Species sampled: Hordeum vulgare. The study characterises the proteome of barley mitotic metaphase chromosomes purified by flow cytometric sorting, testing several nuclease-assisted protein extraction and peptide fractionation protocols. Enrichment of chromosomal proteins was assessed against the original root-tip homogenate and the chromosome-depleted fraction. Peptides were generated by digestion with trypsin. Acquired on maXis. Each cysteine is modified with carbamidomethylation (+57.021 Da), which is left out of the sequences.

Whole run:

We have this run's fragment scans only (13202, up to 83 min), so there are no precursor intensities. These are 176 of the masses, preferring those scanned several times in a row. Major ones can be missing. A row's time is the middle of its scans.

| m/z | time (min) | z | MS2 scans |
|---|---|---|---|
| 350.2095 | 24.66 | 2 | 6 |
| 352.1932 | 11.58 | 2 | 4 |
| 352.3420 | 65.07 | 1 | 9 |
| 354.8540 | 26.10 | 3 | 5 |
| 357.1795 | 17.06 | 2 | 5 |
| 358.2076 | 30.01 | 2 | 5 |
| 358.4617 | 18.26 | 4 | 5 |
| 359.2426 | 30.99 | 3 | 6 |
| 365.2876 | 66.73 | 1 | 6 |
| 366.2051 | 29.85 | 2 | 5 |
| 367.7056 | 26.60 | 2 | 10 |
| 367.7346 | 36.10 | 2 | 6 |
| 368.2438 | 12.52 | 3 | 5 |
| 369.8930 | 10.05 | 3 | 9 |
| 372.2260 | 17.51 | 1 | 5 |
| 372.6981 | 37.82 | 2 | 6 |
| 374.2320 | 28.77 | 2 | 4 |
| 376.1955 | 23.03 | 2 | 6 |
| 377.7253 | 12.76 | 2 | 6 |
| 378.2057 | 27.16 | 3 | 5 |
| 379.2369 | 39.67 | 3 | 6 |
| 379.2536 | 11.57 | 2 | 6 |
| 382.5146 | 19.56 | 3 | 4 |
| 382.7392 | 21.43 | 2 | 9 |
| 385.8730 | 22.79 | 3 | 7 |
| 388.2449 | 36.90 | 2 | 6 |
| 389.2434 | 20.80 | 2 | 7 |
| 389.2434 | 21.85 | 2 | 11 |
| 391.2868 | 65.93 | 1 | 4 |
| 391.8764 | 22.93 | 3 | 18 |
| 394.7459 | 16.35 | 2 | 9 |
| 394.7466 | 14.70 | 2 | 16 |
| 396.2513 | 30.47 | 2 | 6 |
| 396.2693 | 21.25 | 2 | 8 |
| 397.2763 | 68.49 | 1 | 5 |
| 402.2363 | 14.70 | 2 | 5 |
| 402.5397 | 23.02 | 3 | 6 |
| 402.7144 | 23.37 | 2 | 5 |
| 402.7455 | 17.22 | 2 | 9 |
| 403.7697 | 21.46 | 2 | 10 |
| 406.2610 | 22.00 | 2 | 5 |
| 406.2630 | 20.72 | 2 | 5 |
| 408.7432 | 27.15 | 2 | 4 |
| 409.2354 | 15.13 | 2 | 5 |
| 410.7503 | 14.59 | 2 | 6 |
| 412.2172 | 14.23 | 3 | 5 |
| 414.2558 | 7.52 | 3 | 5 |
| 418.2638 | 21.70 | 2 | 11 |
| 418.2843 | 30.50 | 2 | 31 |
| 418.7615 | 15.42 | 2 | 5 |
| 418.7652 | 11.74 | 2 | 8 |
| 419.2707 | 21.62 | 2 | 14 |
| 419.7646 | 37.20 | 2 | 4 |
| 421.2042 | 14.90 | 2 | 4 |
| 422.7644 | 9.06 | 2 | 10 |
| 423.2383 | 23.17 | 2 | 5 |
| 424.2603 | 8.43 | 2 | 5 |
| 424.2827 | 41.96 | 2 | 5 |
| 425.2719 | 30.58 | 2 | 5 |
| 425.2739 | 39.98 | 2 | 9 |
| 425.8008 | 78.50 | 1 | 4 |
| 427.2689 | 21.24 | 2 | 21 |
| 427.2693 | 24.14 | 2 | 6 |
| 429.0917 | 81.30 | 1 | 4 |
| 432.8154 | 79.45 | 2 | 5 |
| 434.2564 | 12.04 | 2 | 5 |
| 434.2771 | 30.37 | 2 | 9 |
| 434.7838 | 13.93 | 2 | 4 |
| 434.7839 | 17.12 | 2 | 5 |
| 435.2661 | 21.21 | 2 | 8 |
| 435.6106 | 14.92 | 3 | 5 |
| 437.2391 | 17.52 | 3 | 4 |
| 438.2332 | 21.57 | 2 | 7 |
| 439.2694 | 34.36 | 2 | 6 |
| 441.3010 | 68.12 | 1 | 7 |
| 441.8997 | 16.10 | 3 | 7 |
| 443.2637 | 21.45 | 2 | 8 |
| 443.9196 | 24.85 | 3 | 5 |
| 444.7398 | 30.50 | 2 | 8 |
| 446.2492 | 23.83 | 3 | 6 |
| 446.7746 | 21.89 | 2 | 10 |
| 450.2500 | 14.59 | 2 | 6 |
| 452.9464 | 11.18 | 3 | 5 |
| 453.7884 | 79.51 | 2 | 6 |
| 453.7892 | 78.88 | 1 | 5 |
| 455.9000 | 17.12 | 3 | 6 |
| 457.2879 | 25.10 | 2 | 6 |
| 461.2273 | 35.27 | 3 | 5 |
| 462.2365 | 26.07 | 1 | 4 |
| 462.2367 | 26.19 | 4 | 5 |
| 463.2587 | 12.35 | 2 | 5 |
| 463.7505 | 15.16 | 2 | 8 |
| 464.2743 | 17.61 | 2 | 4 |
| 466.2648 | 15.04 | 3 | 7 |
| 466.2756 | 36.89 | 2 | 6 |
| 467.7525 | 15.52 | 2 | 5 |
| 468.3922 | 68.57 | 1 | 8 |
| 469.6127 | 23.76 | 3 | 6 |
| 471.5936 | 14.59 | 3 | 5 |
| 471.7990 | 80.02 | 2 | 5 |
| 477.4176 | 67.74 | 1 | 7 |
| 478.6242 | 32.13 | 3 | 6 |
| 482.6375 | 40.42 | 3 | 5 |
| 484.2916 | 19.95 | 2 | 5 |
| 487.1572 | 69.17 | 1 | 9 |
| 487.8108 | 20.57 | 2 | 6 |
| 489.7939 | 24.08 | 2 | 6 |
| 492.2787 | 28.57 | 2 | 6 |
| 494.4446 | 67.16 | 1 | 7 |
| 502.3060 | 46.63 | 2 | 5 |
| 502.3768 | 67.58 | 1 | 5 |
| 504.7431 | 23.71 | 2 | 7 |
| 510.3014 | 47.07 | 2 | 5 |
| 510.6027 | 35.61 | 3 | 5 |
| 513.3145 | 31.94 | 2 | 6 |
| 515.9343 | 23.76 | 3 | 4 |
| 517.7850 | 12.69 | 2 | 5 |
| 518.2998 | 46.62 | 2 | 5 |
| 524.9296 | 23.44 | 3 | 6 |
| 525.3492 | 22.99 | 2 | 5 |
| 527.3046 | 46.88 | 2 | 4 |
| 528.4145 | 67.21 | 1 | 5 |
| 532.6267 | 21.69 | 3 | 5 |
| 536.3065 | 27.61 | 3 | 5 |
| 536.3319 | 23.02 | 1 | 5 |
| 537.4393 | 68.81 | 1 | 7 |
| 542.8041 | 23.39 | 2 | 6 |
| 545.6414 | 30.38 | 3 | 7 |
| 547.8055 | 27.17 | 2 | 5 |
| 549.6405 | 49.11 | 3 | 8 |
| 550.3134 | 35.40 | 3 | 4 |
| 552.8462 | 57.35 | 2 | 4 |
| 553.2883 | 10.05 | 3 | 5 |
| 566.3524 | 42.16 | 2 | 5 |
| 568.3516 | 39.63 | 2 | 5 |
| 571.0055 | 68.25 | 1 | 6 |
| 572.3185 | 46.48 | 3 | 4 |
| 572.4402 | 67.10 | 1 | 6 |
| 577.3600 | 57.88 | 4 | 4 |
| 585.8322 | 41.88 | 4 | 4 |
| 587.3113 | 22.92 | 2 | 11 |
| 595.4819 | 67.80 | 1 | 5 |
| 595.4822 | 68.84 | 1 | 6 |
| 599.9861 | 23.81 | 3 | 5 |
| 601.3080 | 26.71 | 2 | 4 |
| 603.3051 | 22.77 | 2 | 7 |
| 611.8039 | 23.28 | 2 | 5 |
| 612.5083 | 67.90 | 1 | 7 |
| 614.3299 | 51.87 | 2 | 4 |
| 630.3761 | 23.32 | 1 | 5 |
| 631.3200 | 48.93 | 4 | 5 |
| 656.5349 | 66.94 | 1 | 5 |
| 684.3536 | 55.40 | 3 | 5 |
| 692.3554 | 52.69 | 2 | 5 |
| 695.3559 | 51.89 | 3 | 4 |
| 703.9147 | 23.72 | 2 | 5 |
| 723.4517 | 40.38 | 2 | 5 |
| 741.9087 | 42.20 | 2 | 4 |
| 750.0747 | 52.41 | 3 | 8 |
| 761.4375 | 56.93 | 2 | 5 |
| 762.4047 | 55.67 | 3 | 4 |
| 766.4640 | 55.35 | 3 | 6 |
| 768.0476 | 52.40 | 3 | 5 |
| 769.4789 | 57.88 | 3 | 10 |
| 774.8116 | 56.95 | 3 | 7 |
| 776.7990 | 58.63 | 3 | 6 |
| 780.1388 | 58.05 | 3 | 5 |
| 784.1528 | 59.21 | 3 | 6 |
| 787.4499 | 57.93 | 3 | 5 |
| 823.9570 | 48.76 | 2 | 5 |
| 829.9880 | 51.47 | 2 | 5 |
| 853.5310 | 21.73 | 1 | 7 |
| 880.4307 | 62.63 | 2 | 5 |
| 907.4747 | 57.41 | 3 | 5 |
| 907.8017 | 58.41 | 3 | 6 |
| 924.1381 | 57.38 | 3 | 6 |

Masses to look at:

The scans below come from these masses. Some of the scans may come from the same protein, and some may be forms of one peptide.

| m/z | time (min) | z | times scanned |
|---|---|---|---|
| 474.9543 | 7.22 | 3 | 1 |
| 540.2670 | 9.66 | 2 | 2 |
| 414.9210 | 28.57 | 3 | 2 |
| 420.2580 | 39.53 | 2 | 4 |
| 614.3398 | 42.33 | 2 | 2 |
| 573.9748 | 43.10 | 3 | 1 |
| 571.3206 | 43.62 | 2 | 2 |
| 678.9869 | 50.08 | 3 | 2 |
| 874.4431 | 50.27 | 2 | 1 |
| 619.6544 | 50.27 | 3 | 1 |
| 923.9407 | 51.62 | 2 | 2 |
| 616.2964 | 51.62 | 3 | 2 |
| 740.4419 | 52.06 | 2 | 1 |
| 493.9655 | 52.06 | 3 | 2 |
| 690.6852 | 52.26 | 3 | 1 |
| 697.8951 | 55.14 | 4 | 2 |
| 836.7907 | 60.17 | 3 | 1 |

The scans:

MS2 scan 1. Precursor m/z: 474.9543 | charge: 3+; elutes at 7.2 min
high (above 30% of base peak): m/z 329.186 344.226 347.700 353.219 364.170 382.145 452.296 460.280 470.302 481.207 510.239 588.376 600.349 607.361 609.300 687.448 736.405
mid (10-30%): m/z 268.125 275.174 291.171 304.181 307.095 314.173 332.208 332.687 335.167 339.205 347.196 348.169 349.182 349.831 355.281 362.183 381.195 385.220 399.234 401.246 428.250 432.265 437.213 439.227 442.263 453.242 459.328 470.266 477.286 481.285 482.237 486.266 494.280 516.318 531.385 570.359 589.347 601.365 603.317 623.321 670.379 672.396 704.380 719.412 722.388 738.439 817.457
Fragment matches:
304.18,b5++
314.17,LEA internal
329.19,y3-H2O
344.23,y6++
347.20,y3
452.30,b4-H2O
460.28,y4
470.30,b4
481.21,DHEV internal
570.36,y5-H2O
588.38,y5
589.35,b5-H2O
607.36,b5
687.45,y6
736.41,b6
817.46,b7-H2O
Interpretation: LIKDHEVKLEAK (0.99)
From: Protein CROWDED NUCLEI 1 (LOC123401394, A0A287UKD2)

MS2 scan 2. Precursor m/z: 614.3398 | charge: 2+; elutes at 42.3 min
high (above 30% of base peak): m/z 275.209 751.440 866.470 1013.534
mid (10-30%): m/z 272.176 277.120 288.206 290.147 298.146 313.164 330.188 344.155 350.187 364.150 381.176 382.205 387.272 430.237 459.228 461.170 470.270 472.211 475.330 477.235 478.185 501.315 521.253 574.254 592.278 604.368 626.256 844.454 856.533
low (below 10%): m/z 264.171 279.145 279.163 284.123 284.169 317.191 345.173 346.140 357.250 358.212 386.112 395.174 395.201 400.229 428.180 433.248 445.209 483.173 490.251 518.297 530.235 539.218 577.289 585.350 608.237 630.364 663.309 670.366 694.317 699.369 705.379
Fragment matches:
275.21,y2
346.14,FES-H2O internal
364.15,FES internal
459.23,b4-H2O
475.33,y4
477.24,b4
539.22,FDFE internal
604.37,y5
751.44,y6
866.47,y7
1013.53,y8
Interpretation: TIFDFESIKK (0.99)
From: phosphoglucomutase (alpha-D-glucose-1,6-bisphosphate-dependent) (LOC123447463, A0A8I6XLS1)

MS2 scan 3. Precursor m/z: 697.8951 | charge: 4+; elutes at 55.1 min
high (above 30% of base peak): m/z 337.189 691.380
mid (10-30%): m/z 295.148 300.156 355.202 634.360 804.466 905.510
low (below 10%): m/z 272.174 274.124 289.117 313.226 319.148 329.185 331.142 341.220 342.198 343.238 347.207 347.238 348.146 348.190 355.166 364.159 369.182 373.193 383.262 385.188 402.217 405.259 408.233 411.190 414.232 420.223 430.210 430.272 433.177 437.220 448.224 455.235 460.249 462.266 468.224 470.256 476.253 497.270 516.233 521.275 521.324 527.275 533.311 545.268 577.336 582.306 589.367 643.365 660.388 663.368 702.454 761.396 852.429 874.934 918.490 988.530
Fragment matches:
329.19,TLGG internal
337.19,y7-H2O++
343.24,y3
355.20,PGVT internal
430.27,y4
577.34,y5
634.36,y6
691.38,y7
804.47,y8
905.51,y9
Interpretation: LHPPAPLLLPHEVSEPGVTLGGFSVPK (0.90)
From: Predicted protein (F2DHY4)

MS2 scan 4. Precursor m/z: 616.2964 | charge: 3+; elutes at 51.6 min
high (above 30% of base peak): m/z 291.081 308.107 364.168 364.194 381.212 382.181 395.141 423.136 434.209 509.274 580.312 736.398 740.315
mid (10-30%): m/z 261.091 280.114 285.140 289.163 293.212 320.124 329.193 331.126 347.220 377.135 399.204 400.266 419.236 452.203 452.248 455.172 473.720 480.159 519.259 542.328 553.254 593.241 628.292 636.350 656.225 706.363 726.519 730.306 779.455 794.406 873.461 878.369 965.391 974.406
Fragment matches:
320.12,FDG internal
364.17,b3-H2O
381.21,y3
382.18,b3
395.14,SFC internal
423.14,CFD internal
452.25,y4
509.27,y5
580.31,y6
736.40,y8
873.46,y9
974.41,b8
Interpretation: FSFCFDGLHGVAGAYAK (0.90)
From: phosphoglucomutase (alpha-D-glucose-1,6-bisphosphate-dependent) (LOC123447463, A0A8I6XLS1)

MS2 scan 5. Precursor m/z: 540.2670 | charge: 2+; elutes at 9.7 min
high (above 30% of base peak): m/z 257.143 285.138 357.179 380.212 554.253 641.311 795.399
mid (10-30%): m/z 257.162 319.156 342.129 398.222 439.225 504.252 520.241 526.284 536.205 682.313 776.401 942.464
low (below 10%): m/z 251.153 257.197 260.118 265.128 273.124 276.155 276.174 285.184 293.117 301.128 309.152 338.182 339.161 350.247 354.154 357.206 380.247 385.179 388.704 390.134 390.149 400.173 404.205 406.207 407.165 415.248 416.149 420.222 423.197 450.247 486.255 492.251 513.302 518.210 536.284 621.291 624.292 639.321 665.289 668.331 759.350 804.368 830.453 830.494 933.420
Fragment matches:
257.14,a2
276.16,y2
285.14,b2
293.12,YE internal
357.18,IQD internal
380.21,b3-H2O
398.22,b3
439.23,y3
504.25,FIQD internal
526.28,b4
536.21,QDYE internal
554.25,y4
624.29,b5-NH3
641.31,b5
665.29,y5-NH3
682.31,y5
795.40,y6
804.37,b6
933.42,b7
942.46,y7
Interpretation: HFIQDYEK (0.99)
From: Predicted protein (LOC123413538, F2D5S1)

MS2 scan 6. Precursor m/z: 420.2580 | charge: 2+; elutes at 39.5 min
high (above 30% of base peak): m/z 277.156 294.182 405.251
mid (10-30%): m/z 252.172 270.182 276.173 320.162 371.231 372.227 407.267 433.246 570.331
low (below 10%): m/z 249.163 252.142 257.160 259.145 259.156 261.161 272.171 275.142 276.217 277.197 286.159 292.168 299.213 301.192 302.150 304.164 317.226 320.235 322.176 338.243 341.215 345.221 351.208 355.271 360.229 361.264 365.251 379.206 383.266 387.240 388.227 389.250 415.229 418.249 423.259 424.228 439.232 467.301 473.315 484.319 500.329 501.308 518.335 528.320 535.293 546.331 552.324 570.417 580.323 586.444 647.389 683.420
Fragment matches:
249.16,a2
259.15,b2-H2O
270.18,LVG internal
276.17,y2-H2O
277.16,b2
294.18,y2
383.27,LVGL internal
405.25,a4
407.27,y3
433.25,b4
518.34,a5
528.32,b5-H2O
546.33,b5
Interpretation: YLVGLFK (0.60)
From: a variant or close relative of Histone H3.3 (P06353), if the peptide is right

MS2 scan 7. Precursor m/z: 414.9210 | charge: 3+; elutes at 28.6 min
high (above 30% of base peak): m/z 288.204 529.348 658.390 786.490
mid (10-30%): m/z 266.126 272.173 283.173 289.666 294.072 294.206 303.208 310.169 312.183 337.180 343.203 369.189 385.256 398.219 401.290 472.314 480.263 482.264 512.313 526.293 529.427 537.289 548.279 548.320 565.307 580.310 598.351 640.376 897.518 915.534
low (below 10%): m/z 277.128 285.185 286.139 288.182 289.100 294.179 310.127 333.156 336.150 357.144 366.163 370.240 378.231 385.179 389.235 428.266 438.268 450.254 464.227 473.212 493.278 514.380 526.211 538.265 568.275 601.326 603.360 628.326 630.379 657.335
Fragment matches:
288.20,y2
401.29,y3
529.35,y4
640.38,y5-H2O
658.39,y5
786.49,y6
897.52,y7-H2O
915.53,y7
Interpretation: ITLEKEQLLR (0.99)
From: Protein CROWDED NUCLEI 1 (LOC123401394, A0A287UKD2)

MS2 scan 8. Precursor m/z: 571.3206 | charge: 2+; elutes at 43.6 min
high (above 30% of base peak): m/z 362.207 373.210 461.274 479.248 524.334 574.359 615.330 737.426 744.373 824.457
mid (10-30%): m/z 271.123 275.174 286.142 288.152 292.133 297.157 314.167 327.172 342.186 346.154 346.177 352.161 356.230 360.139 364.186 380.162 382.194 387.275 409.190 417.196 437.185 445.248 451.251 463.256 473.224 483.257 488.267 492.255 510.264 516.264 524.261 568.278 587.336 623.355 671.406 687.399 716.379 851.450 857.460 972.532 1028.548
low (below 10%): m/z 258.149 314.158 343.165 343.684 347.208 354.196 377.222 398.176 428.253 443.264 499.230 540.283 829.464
Fragment matches:
258.15,y2-NH3
275.17,y2
292.13,GFS internal
346.18,SYL-H2O internal
362.21,y3
364.19,SYL internal
380.16,FSY-H2O internal
398.18,FSY internal
428.25,LVSQ internal
443.26,y4-H2O
461.27,y4
463.26,SYLV internal
540.28,a5
568.28,b5
574.36,y5
737.43,y6
824.46,y7
1028.55,y9
Interpretation: IGFSYLVSQK (0.99)
From: Predicted protein (LOC123413538, F2D5S1)

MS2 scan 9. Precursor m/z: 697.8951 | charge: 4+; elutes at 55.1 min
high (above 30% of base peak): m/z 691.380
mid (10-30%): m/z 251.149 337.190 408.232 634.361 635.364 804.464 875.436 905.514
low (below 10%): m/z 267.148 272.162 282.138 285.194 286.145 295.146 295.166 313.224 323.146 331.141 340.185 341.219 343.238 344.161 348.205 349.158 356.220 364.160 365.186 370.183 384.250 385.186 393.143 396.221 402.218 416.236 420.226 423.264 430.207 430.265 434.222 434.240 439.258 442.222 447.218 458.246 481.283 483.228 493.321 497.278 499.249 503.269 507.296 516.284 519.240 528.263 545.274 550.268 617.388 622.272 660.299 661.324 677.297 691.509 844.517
The same precursor as scan 3 and at about the same time. Recurring here: scan 3's y3, y4, y6, y7, y8 and y9.
Fragment matches:
251.15,b2
272.16,TLG internal
337.19,y7-H2O++
343.24,y3
348.21,b3
430.27,y4
439.26,b12+++
550.27,PHEVS internal
634.36,y6
691.38,y7
804.46,y8
905.51,y9
Interpretation: LHPPAPLLLPHEVSEPGVTLGGFSVPK (0.90)
From: Predicted protein (F2DHY4)

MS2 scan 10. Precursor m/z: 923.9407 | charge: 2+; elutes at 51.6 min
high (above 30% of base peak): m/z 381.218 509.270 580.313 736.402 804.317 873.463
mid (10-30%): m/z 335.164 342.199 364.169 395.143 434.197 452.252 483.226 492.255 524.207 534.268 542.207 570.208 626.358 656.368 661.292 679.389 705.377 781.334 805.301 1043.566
Same neutral mass as scan 4, in a different charge state and at about the same time. Recurring here: that scan's y3, y4, y5, y6, y8 and y9.
Fragment matches:
364.17,b3-H2O
381.22,y3
395.14,SFC internal
452.25,y4
492.26,y5-NH3
509.27,y5
524.21,b4-H2O
542.21,b4
570.21,FCFD internal
580.31,y6
679.39,y7
736.40,y8
804.32,b6
873.46,y9
1043.57,y11
Interpretation: FSFCFDGLHGVAGAYAK (0.99)
From: phosphoglucomutase (alpha-D-glucose-1,6-bisphosphate-dependent) (LOC123447463, A0A8I6XLS1)

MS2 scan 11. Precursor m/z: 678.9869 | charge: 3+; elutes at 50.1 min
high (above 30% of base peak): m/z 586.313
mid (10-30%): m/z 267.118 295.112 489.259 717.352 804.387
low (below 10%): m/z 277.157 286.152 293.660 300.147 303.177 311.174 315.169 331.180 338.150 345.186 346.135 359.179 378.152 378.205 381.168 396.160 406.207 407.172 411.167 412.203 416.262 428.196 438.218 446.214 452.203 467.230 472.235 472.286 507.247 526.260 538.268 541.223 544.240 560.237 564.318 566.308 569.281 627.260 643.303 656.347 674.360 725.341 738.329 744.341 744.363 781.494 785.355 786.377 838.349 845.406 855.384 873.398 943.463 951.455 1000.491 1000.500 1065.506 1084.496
Fragment matches:
286.15,y2-NH3
293.66,y4++
303.18,y2
359.18,y5++
407.17,b3
428.20,b7-H2O++
467.23,y7-H2O++
472.24,y3-NH3
489.26,y3
569.28,y4-NH3
586.31,y4
643.30,b5
717.35,y5
744.34,b6
786.38,y6-H2O
804.39,y6
845.41,a7
855.38,b7-H2O
873.40,b7
951.46,y7
1065.51,y8
1084.50,b9
Interpretation: VFCVHTEPNFSMPWQR (0.99)
From: Predicted protein (LOC123413538, F2D5S1)

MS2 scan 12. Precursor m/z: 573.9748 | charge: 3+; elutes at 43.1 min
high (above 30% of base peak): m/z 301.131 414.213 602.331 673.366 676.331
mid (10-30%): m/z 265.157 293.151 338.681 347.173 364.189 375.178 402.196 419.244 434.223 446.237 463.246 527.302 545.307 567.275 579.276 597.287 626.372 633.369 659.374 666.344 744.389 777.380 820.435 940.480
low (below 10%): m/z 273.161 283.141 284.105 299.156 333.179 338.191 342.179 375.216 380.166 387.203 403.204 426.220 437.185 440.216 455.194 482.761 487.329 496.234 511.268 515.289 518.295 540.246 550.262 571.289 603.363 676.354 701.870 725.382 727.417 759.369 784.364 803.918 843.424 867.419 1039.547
Fragment matches:
333.18,y3
387.20,b4-H2O
434.22,y4
511.27,y9-H2O++
550.26,b5-H2O
579.28,y5-H2O
597.29,y5
701.87,y12++
725.38,y6
803.92,y14++
940.48,y8
1039.55,y9
Interpretation: IGFSYLVSQKYTGEK (0.99)
From: Predicted protein (LOC123413538, F2D5S1)

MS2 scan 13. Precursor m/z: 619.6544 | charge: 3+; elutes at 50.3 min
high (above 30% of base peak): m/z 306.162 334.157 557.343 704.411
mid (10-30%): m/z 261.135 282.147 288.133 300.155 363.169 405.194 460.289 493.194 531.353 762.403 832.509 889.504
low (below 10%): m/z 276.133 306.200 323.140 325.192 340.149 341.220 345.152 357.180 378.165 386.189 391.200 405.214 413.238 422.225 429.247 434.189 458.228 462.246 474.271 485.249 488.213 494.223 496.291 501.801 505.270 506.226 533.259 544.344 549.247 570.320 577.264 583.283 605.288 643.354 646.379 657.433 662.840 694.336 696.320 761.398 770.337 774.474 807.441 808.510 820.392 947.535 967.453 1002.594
Fragment matches:
306.16,a2
334.16,b2
363.17,AQY internal
378.17,YVD internal
391.20,QYV internal
405.19,b3
458.23,VDDK internal
460.29,y4
474.27,y8++
493.19,YVDD internal
506.23,QYVD internal
533.26,b4
549.25,WAQY internal
557.34,y5
577.26,b9++
696.32,b5
704.41,y6
762.40,y13++
832.51,y7
947.54,y8
Interpretation: FWAQYVDDKFPTAIR (0.99)
From: glutathione transferase (LOC123410695, A0A8I6WIG4)
Likely interfering peptide: IGELGEGHNQFWVLDKDGLITK (4+, m/z 618.08): b3 300.16, y5 531.35, y6 646.38, y7 774.47, y8 889.50, y9 1002.59

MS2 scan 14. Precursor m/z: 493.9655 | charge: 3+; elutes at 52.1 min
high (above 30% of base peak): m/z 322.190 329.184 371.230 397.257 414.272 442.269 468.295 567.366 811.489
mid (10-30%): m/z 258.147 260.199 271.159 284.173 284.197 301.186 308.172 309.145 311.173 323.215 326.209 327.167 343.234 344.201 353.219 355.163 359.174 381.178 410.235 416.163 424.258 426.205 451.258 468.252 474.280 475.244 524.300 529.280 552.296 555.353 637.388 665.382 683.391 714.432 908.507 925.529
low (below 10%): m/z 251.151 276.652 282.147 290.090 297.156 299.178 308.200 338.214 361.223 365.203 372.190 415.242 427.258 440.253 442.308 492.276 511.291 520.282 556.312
Fragment matches:
251.15,HL internal
258.15,SGL internal
260.20,y2
284.20,GLL internal
301.19,a4
308.17,VAH internal
311.17,b4-H2O
322.19,AHL internal
329.18,b4
344.20,PFV internal
359.17,NPF internal
371.23,SGLL internal
397.26,y3
414.27,a5
424.26,b5-H2O
442.27,b5
468.30,y4
511.29,y9-NH3++
552.30,PFVAH internal
555.35,b6
567.37,y5
665.38,PFVAHL internal
714.43,y6
811.49,y7
908.51,y8-NH3
925.53,y8
Interpretation: IASGLLNPFVAHLK (0.99)
From: COP1-interacting protein 7 (LOC123395261, A0A8I6Y8M0)

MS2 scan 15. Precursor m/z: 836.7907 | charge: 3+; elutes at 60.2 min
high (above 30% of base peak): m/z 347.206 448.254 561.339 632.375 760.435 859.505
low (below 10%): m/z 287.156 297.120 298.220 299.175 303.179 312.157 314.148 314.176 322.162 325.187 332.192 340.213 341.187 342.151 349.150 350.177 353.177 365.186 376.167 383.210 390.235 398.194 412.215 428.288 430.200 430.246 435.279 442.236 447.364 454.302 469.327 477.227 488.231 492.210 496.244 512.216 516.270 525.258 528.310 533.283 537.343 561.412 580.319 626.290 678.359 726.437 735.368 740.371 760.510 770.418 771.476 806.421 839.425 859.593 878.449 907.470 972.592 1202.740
Fragment matches:
299.18,VQA internal
347.21,y3
430.25,y4-H2O
448.25,y4
528.31,y10-H2O++
561.34,y5
632.38,y6
678.36,b7
760.44,y7
806.42,b9
859.51,y8
907.47,b10
972.59,y9
Interpretation: VLAHGAEGATSIAEQTIVQALTTAR (0.90)
From: Coatomer subunit zeta (LOC123445372, F2D1F5)

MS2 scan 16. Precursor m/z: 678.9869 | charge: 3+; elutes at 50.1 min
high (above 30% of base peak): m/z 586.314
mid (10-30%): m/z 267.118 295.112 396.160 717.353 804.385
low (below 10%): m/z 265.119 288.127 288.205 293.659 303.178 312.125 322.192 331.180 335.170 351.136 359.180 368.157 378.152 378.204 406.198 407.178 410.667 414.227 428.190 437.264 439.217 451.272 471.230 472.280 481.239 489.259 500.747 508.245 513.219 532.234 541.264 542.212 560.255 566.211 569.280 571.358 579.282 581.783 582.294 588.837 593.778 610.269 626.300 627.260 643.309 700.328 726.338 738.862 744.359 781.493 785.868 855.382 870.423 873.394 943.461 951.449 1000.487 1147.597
The same precursor as scan 11 and at about the same time. Shared peaks include scan 11's y2, y3, y4, y4++, y5, y5++, y6 and y7.
Fragment matches:
293.66,y4++
303.18,y2
359.18,y5++
368.16,HTE internal
407.18,b3
428.19,b7-H2O++
489.26,y3
569.28,y4-NH3
581.78,y9++
586.31,y4
643.31,b5
700.33,y5-NH3
717.35,y5
726.34,b6-H2O
744.36,b6
804.39,y6
855.38,b7-H2O
873.39,b7
951.45,y7
Interpretation: VFCVHTEPNFSMPWQR (0.99)
From: Predicted protein (LOC123413538, F2D5S1)

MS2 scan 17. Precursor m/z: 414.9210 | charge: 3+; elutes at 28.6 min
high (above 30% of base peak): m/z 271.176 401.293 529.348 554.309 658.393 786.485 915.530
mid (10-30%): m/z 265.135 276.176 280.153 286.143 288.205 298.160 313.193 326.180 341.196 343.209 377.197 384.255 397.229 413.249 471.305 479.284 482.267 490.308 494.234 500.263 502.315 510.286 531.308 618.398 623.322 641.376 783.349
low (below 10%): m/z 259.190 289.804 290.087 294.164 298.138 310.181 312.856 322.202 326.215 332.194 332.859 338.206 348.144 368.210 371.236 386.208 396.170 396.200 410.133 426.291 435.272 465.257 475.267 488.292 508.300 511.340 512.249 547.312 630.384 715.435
The same precursor as scan 7 and at about the same time. The peaks in common include that scan's y2, y3, y4, y5, y6 and y7.
Fragment matches:
271.18,y2-NH3
288.21,y2
386.21,KEQ internal
401.29,y3
511.34,y4-H2O
529.35,y4
658.39,y5
786.49,y6
915.53,y7
Interpretation: ITLEKEQLLR (0.99)
From: Protein CROWDED NUCLEI 1 (LOC123401394, A0A287UKD2)

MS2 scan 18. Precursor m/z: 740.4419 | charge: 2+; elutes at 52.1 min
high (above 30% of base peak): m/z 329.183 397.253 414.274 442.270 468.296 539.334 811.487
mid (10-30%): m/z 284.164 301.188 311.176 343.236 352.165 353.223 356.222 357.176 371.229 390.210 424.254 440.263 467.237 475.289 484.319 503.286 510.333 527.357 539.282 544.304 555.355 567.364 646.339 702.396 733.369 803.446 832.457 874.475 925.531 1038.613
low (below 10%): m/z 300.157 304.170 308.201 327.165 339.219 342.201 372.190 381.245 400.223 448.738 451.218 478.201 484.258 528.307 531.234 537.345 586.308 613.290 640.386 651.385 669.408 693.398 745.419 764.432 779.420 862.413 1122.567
Same neutral mass as scan 14, in a different charge state and at about the same time. Recurring here: that scan's b4, b5, b6, y3, y4, y5, y7 and y8.
Fragment matches:
301.19,a4
311.18,b4-H2O
329.18,b4
371.23,SGLL internal
397.25,y3
414.27,a5
424.25,b5-H2O
442.27,b5
468.30,y4
527.36,a6
537.35,b6-H2O
555.36,b6
567.36,y5
651.39,b7-H2O
811.49,y7
925.53,y8
1038.61,y9
Interpretation: IASGLLNPFVAHLK (0.99)
From: COP1-interacting protein 7 (LOC123395261, A0A8I6Y8M0)

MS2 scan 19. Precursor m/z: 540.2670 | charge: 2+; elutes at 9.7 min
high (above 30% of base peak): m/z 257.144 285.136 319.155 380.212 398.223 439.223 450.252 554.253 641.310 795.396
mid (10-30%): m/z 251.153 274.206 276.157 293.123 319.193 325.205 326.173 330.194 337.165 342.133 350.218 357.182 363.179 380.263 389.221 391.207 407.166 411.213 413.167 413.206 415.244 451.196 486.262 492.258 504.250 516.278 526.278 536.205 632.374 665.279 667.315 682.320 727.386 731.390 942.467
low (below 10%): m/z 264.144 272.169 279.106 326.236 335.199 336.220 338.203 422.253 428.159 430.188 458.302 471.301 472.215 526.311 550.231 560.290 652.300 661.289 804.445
The same precursor as scan 5 and at about the same time. Recurring here: that scan's b3, b4, b5, y2, y3, y4, y6 and y7.
Fragment matches:
257.14,a2
276.16,y2
285.14,b2
357.18,IQD internal
380.21,b3-H2O
389.22,FIQ internal
398.22,b3
439.22,y3
504.25,FIQD internal
526.28,b4
536.21,QDYE internal
554.25,y4
641.31,b5
665.28,y5-NH3
795.40,y6
942.47,y7
Interpretation: HFIQDYEK (0.99)
From: Predicted protein (LOC123413538, F2D5S1)

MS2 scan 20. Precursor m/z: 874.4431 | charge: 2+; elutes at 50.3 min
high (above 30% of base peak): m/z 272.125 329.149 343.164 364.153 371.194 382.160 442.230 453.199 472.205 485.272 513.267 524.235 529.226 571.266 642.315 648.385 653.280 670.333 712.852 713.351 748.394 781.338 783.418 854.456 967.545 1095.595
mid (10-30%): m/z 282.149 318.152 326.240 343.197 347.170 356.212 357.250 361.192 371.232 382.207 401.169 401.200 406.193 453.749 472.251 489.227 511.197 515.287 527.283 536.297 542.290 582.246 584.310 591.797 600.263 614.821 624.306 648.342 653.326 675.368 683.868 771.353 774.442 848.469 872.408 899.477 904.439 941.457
Fragment matches:
272.13,EAA internal
329.15,QEA internal
343.16,AAEA internal
364.15,y3-H2O
371.19,LQE internal
382.16,y3
401.17,EAAE internal
442.23,ALQE internal
453.20,y4
524.24,y5
571.27,b5
648.34,b12++
653.28,y6
670.33,b6
683.87,b13++
748.39,b14++
781.34,y7
783.42,b7
854.46,b8
967.55,b9
1095.60,b10
Interpretation: FQSHAVLALQEAAEAY (0.99)
From: Histone H3.3 (P06353)

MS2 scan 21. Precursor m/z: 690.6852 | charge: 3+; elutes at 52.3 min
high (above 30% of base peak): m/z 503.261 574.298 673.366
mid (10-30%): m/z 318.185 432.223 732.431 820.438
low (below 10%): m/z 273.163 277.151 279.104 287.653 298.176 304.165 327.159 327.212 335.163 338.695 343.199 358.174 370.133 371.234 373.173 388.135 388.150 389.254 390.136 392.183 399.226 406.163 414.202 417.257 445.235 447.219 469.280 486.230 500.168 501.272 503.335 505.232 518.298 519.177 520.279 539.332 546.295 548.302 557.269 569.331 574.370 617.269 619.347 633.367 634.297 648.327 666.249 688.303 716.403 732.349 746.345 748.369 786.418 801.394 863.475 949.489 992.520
Fragment matches:
287.65,y5++
304.17,y2
318.19,FVA internal
343.20,b3
388.14,EEE internal
388.15,EEF-H2O internal
390.14,MEE internal
392.18,DYL internal
406.16,EEF internal
432.22,y3
486.23,y4-NH3
503.26,y4
505.23,EEFV internal
519.18,MEEE internal
520.28,KDYL internal
557.27,y5-NH3
574.30,y5
619.35,b5
673.37,y6
732.43,b6
820.44,y7
863.48,b7
949.49,y8
992.52,b8
Interpretation: VKDYLLMEEEFVAAQER (0.99)
From: Predicted protein (LOC123424618, F2E7G1)

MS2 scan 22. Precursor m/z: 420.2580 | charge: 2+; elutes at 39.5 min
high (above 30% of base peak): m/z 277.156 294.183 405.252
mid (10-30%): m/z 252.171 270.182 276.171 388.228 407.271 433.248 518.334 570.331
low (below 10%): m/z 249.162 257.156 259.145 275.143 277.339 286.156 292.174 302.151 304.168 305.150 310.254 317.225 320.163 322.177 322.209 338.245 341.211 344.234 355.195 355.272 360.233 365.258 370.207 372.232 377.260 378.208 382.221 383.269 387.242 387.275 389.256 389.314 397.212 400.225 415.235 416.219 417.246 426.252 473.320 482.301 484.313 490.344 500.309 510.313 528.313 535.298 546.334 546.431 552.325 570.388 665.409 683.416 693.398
Fragment matches:
249.16,a2
259.15,b2-H2O
270.18,LVG internal
276.17,y2-H2O
277.16,b2
294.18,y2
383.27,LVGL internal
389.26,y3-H2O
405.25,a4
407.27,y3
415.24,b4-H2O
433.25,b4
518.33,a5
546.33,b5
665.41,a6
693.40,b6
Interpretation: YLVGLFK (0.75)
From: a variant or close relative of Histone H3.3 (P06353), if the peptide is right

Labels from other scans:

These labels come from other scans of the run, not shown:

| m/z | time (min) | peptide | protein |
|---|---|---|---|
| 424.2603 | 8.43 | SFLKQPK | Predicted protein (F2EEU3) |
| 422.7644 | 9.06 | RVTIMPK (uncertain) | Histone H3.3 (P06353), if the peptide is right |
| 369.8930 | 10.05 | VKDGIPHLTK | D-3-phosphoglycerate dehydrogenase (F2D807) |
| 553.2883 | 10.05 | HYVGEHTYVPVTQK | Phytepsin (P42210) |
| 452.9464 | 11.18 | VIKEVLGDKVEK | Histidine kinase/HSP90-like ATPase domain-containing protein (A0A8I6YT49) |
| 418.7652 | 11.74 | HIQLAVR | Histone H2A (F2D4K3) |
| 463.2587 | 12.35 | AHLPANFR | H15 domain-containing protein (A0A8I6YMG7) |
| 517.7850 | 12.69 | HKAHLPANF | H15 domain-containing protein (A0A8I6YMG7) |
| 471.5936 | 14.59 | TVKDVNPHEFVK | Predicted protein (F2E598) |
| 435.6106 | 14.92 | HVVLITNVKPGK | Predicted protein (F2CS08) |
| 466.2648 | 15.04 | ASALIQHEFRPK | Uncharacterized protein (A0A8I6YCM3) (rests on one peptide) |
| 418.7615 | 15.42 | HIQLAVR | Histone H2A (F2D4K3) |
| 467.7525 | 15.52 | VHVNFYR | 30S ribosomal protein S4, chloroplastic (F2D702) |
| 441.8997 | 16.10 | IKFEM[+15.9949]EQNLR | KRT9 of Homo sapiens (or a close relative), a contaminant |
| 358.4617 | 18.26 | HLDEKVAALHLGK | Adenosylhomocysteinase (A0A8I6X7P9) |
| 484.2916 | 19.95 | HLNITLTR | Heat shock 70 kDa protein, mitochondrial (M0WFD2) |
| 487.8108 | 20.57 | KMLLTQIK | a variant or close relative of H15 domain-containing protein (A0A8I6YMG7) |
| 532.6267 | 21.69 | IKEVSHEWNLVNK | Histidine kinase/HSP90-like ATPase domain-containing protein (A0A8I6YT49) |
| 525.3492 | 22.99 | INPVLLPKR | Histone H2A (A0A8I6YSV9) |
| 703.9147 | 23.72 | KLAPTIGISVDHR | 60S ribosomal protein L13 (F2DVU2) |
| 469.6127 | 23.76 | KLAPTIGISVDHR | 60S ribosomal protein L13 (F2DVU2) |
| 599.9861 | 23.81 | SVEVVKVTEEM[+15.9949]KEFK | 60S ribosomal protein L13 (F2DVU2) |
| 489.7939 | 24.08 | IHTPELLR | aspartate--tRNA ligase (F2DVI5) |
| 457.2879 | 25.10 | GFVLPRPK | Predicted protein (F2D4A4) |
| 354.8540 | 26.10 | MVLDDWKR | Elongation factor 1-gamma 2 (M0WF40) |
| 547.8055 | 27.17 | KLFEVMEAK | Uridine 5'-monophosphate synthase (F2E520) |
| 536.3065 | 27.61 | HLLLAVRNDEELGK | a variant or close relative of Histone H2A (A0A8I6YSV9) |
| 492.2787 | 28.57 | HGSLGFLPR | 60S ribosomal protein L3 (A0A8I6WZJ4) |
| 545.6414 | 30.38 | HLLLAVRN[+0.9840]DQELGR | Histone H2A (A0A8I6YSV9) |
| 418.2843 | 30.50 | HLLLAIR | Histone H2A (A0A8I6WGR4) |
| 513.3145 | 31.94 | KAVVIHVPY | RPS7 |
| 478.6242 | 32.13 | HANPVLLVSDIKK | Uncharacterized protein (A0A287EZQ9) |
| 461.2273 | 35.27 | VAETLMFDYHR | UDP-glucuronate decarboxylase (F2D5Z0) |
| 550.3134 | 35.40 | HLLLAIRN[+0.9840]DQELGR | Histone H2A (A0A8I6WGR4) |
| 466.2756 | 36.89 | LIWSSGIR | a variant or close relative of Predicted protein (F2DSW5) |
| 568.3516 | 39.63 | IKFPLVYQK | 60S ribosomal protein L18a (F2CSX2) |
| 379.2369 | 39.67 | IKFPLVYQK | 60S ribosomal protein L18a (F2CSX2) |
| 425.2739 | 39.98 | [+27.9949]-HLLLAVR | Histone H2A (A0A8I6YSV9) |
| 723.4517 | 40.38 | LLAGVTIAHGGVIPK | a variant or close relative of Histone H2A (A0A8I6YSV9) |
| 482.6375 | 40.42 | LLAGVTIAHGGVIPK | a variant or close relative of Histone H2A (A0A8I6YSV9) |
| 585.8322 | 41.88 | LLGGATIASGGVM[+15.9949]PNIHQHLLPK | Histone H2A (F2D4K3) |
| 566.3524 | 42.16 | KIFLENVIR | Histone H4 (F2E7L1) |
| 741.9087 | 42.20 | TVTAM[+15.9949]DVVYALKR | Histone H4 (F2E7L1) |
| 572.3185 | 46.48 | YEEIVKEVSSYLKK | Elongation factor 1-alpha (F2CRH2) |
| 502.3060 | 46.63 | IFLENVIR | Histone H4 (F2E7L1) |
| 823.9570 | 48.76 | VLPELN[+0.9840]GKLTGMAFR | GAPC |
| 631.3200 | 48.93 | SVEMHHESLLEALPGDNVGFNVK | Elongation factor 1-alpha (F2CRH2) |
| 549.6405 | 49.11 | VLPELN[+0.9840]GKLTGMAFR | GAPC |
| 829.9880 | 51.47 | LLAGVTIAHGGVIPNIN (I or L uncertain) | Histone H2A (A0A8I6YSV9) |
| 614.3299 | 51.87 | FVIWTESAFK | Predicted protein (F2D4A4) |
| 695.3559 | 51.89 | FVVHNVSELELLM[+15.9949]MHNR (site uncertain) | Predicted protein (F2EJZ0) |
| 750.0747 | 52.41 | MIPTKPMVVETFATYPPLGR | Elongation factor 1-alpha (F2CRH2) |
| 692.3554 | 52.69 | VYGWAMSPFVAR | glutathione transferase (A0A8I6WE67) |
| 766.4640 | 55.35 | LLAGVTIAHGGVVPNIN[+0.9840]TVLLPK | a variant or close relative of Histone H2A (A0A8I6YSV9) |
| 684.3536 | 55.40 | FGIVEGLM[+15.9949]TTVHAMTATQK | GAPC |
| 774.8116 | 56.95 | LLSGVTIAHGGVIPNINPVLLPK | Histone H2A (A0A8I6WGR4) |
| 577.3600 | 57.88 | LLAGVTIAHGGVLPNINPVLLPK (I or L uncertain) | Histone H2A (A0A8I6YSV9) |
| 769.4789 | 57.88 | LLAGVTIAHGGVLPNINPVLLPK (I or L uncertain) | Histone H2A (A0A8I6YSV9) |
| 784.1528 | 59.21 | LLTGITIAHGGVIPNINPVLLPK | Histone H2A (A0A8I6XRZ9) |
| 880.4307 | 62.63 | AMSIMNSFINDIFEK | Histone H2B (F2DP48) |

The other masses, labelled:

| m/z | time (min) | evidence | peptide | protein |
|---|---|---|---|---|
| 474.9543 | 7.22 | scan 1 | LIKDHEVKLEAK | Protein CROWDED NUCLEI 1 (A0A287UKD2) |
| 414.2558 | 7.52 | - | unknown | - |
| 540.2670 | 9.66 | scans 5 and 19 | HFIQDYEK | Predicted protein (F2D5S1) |
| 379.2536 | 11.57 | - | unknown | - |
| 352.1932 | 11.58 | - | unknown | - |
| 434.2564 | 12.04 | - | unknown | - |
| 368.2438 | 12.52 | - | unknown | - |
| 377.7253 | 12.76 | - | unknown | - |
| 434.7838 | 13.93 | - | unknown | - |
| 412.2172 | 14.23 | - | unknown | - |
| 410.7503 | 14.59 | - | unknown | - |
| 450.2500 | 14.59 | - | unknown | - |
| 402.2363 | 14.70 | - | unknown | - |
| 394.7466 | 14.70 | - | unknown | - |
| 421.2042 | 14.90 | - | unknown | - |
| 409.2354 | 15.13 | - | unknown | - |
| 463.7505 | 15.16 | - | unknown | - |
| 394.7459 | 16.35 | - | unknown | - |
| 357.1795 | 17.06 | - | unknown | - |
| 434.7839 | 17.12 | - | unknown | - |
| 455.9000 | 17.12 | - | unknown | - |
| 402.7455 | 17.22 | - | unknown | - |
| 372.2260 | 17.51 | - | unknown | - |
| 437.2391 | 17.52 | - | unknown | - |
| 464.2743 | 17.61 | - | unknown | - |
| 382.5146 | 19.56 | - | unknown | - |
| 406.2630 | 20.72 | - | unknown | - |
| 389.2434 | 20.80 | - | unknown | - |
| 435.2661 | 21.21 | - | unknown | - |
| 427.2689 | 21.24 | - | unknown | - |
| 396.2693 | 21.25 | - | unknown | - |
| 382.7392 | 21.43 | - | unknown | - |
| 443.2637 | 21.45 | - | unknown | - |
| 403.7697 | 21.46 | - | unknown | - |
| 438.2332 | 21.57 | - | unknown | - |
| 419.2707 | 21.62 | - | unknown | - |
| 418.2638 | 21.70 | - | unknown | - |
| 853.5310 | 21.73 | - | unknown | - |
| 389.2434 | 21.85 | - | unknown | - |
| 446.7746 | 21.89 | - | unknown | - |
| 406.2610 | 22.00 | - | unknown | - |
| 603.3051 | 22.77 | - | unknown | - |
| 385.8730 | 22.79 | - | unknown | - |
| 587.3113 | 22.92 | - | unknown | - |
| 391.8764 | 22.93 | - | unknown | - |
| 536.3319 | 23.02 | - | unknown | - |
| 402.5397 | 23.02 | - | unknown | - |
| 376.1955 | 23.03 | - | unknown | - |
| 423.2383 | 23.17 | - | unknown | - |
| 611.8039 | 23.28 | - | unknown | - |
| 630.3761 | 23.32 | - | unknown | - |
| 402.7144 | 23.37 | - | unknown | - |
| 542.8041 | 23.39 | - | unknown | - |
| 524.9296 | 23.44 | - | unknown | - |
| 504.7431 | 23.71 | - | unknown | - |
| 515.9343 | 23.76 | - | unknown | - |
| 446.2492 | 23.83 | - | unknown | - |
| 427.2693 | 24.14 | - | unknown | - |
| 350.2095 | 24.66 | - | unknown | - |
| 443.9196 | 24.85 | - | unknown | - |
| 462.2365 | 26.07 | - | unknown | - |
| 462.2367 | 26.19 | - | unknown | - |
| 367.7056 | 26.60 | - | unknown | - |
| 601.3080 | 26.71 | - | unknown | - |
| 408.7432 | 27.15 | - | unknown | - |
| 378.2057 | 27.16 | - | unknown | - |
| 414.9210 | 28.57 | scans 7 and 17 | ITLEKEQLLR | Protein CROWDED NUCLEI 1 (A0A287UKD2) |
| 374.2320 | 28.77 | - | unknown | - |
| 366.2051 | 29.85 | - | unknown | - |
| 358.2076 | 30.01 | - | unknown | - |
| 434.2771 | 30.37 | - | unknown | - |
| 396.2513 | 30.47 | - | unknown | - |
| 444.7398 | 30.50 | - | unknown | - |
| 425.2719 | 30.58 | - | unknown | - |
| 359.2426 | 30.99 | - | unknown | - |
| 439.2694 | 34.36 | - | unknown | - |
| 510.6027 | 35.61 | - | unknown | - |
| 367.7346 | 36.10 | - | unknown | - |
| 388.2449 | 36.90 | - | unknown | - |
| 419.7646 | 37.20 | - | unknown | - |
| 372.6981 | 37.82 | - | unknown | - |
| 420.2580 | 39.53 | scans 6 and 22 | YLVGLFK (uncertain) | a variant or close relative of Histone H3.3 (P06353), if the peptide is right |
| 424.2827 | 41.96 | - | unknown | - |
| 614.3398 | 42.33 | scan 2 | TIFDFESIKK | phosphoglucomutase (alpha-D-glucose-1,6-bisphosphate-dependent) (A0A8I6XLS1) |
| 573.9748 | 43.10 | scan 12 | IGFSYLVSQKYTGEK | Predicted protein (F2D5S1) |
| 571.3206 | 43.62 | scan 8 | IGFSYLVSQK | Predicted protein (F2D5S1) |
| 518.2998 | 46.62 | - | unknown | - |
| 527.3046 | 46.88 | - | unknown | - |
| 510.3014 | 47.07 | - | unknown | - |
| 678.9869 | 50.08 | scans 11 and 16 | VFCVHTEPNFSMPWQR | Predicted protein (F2D5S1) |
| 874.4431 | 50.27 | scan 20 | FQSHAVLALQEAAEAY | Histone H3.3 (P06353) |
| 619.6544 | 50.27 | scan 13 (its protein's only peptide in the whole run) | FWAQYVDDKFPTAIR | glutathione transferase (A0A8I6WIG4) (rests on one peptide) |
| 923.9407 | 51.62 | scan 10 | FSFCFDGLHGVAGAYAK | phosphoglucomutase (alpha-D-glucose-1,6-bisphosphate-dependent) (A0A8I6XLS1) |
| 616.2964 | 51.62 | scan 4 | FSFCFDGLHGVAGAYAK | phosphoglucomutase (alpha-D-glucose-1,6-bisphosphate-dependent) (A0A8I6XLS1) |
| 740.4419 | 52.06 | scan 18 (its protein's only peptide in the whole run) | IASGLLNPFVAHLK | COP1-interacting protein 7 (A0A8I6Y8M0) (rests on one peptide) |
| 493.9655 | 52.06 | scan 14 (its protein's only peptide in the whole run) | IASGLLNPFVAHLK | COP1-interacting protein 7 (A0A8I6Y8M0) (rests on one peptide) |
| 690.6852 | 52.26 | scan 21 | VKDYLLMEEEFVAAQER | Predicted protein (F2E7G1) |
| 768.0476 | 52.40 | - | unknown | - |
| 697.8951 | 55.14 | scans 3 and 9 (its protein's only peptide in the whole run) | LHPPAPLLLPHEVSEPGVTLGGFSVPK | Predicted protein (F2DHY4) (rests on one peptide) |
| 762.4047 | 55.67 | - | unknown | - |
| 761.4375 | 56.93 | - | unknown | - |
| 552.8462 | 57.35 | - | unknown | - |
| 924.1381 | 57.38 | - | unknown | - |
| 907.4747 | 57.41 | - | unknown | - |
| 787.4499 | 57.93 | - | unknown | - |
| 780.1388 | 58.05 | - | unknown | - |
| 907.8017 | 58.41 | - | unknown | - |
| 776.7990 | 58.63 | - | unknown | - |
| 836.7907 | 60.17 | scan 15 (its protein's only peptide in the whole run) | VLAHGAEGATSIAEQTIVQALTTAR | Coatomer subunit zeta (F2D1F5) (rests on one peptide) |
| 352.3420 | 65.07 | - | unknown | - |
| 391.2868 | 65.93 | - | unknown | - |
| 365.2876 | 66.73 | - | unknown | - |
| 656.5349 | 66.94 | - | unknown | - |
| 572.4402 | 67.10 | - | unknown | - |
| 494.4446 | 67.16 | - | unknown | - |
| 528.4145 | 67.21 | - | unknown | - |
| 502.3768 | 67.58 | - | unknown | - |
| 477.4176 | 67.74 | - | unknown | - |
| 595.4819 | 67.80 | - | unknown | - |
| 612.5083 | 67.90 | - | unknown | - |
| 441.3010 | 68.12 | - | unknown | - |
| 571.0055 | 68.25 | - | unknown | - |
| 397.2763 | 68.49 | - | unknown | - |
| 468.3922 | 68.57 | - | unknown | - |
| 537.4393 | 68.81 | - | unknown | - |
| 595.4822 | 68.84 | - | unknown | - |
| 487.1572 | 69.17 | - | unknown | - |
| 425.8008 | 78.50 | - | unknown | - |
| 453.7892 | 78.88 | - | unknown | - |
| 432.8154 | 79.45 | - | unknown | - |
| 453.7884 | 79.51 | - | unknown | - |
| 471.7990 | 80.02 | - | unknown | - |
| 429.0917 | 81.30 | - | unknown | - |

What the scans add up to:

- Scans 1, 7 and 17: 2 peptides of Protein CROWDED NUCLEI 1 (LOC123401394, A0A287UKD2). These scans cover residues 328-339 and 652-661 of its 1146 residues.
- Scans 2, 4 and 10: 2 peptides of phosphoglucomutase (alpha-D-glucose-1,6-bisphosphate-dependent) (LOC123447463, A0A8I6XLS1). These scans cover residues 276-285 and 292-308 of its 651 residues.
- Scans 5, 8, 11, 12, 16 and 19: 4 peptides of Predicted protein (LOC123413538, F2D5S1). These scans cover residues 144-159, 329-336 and 414-428 of its 601 residues.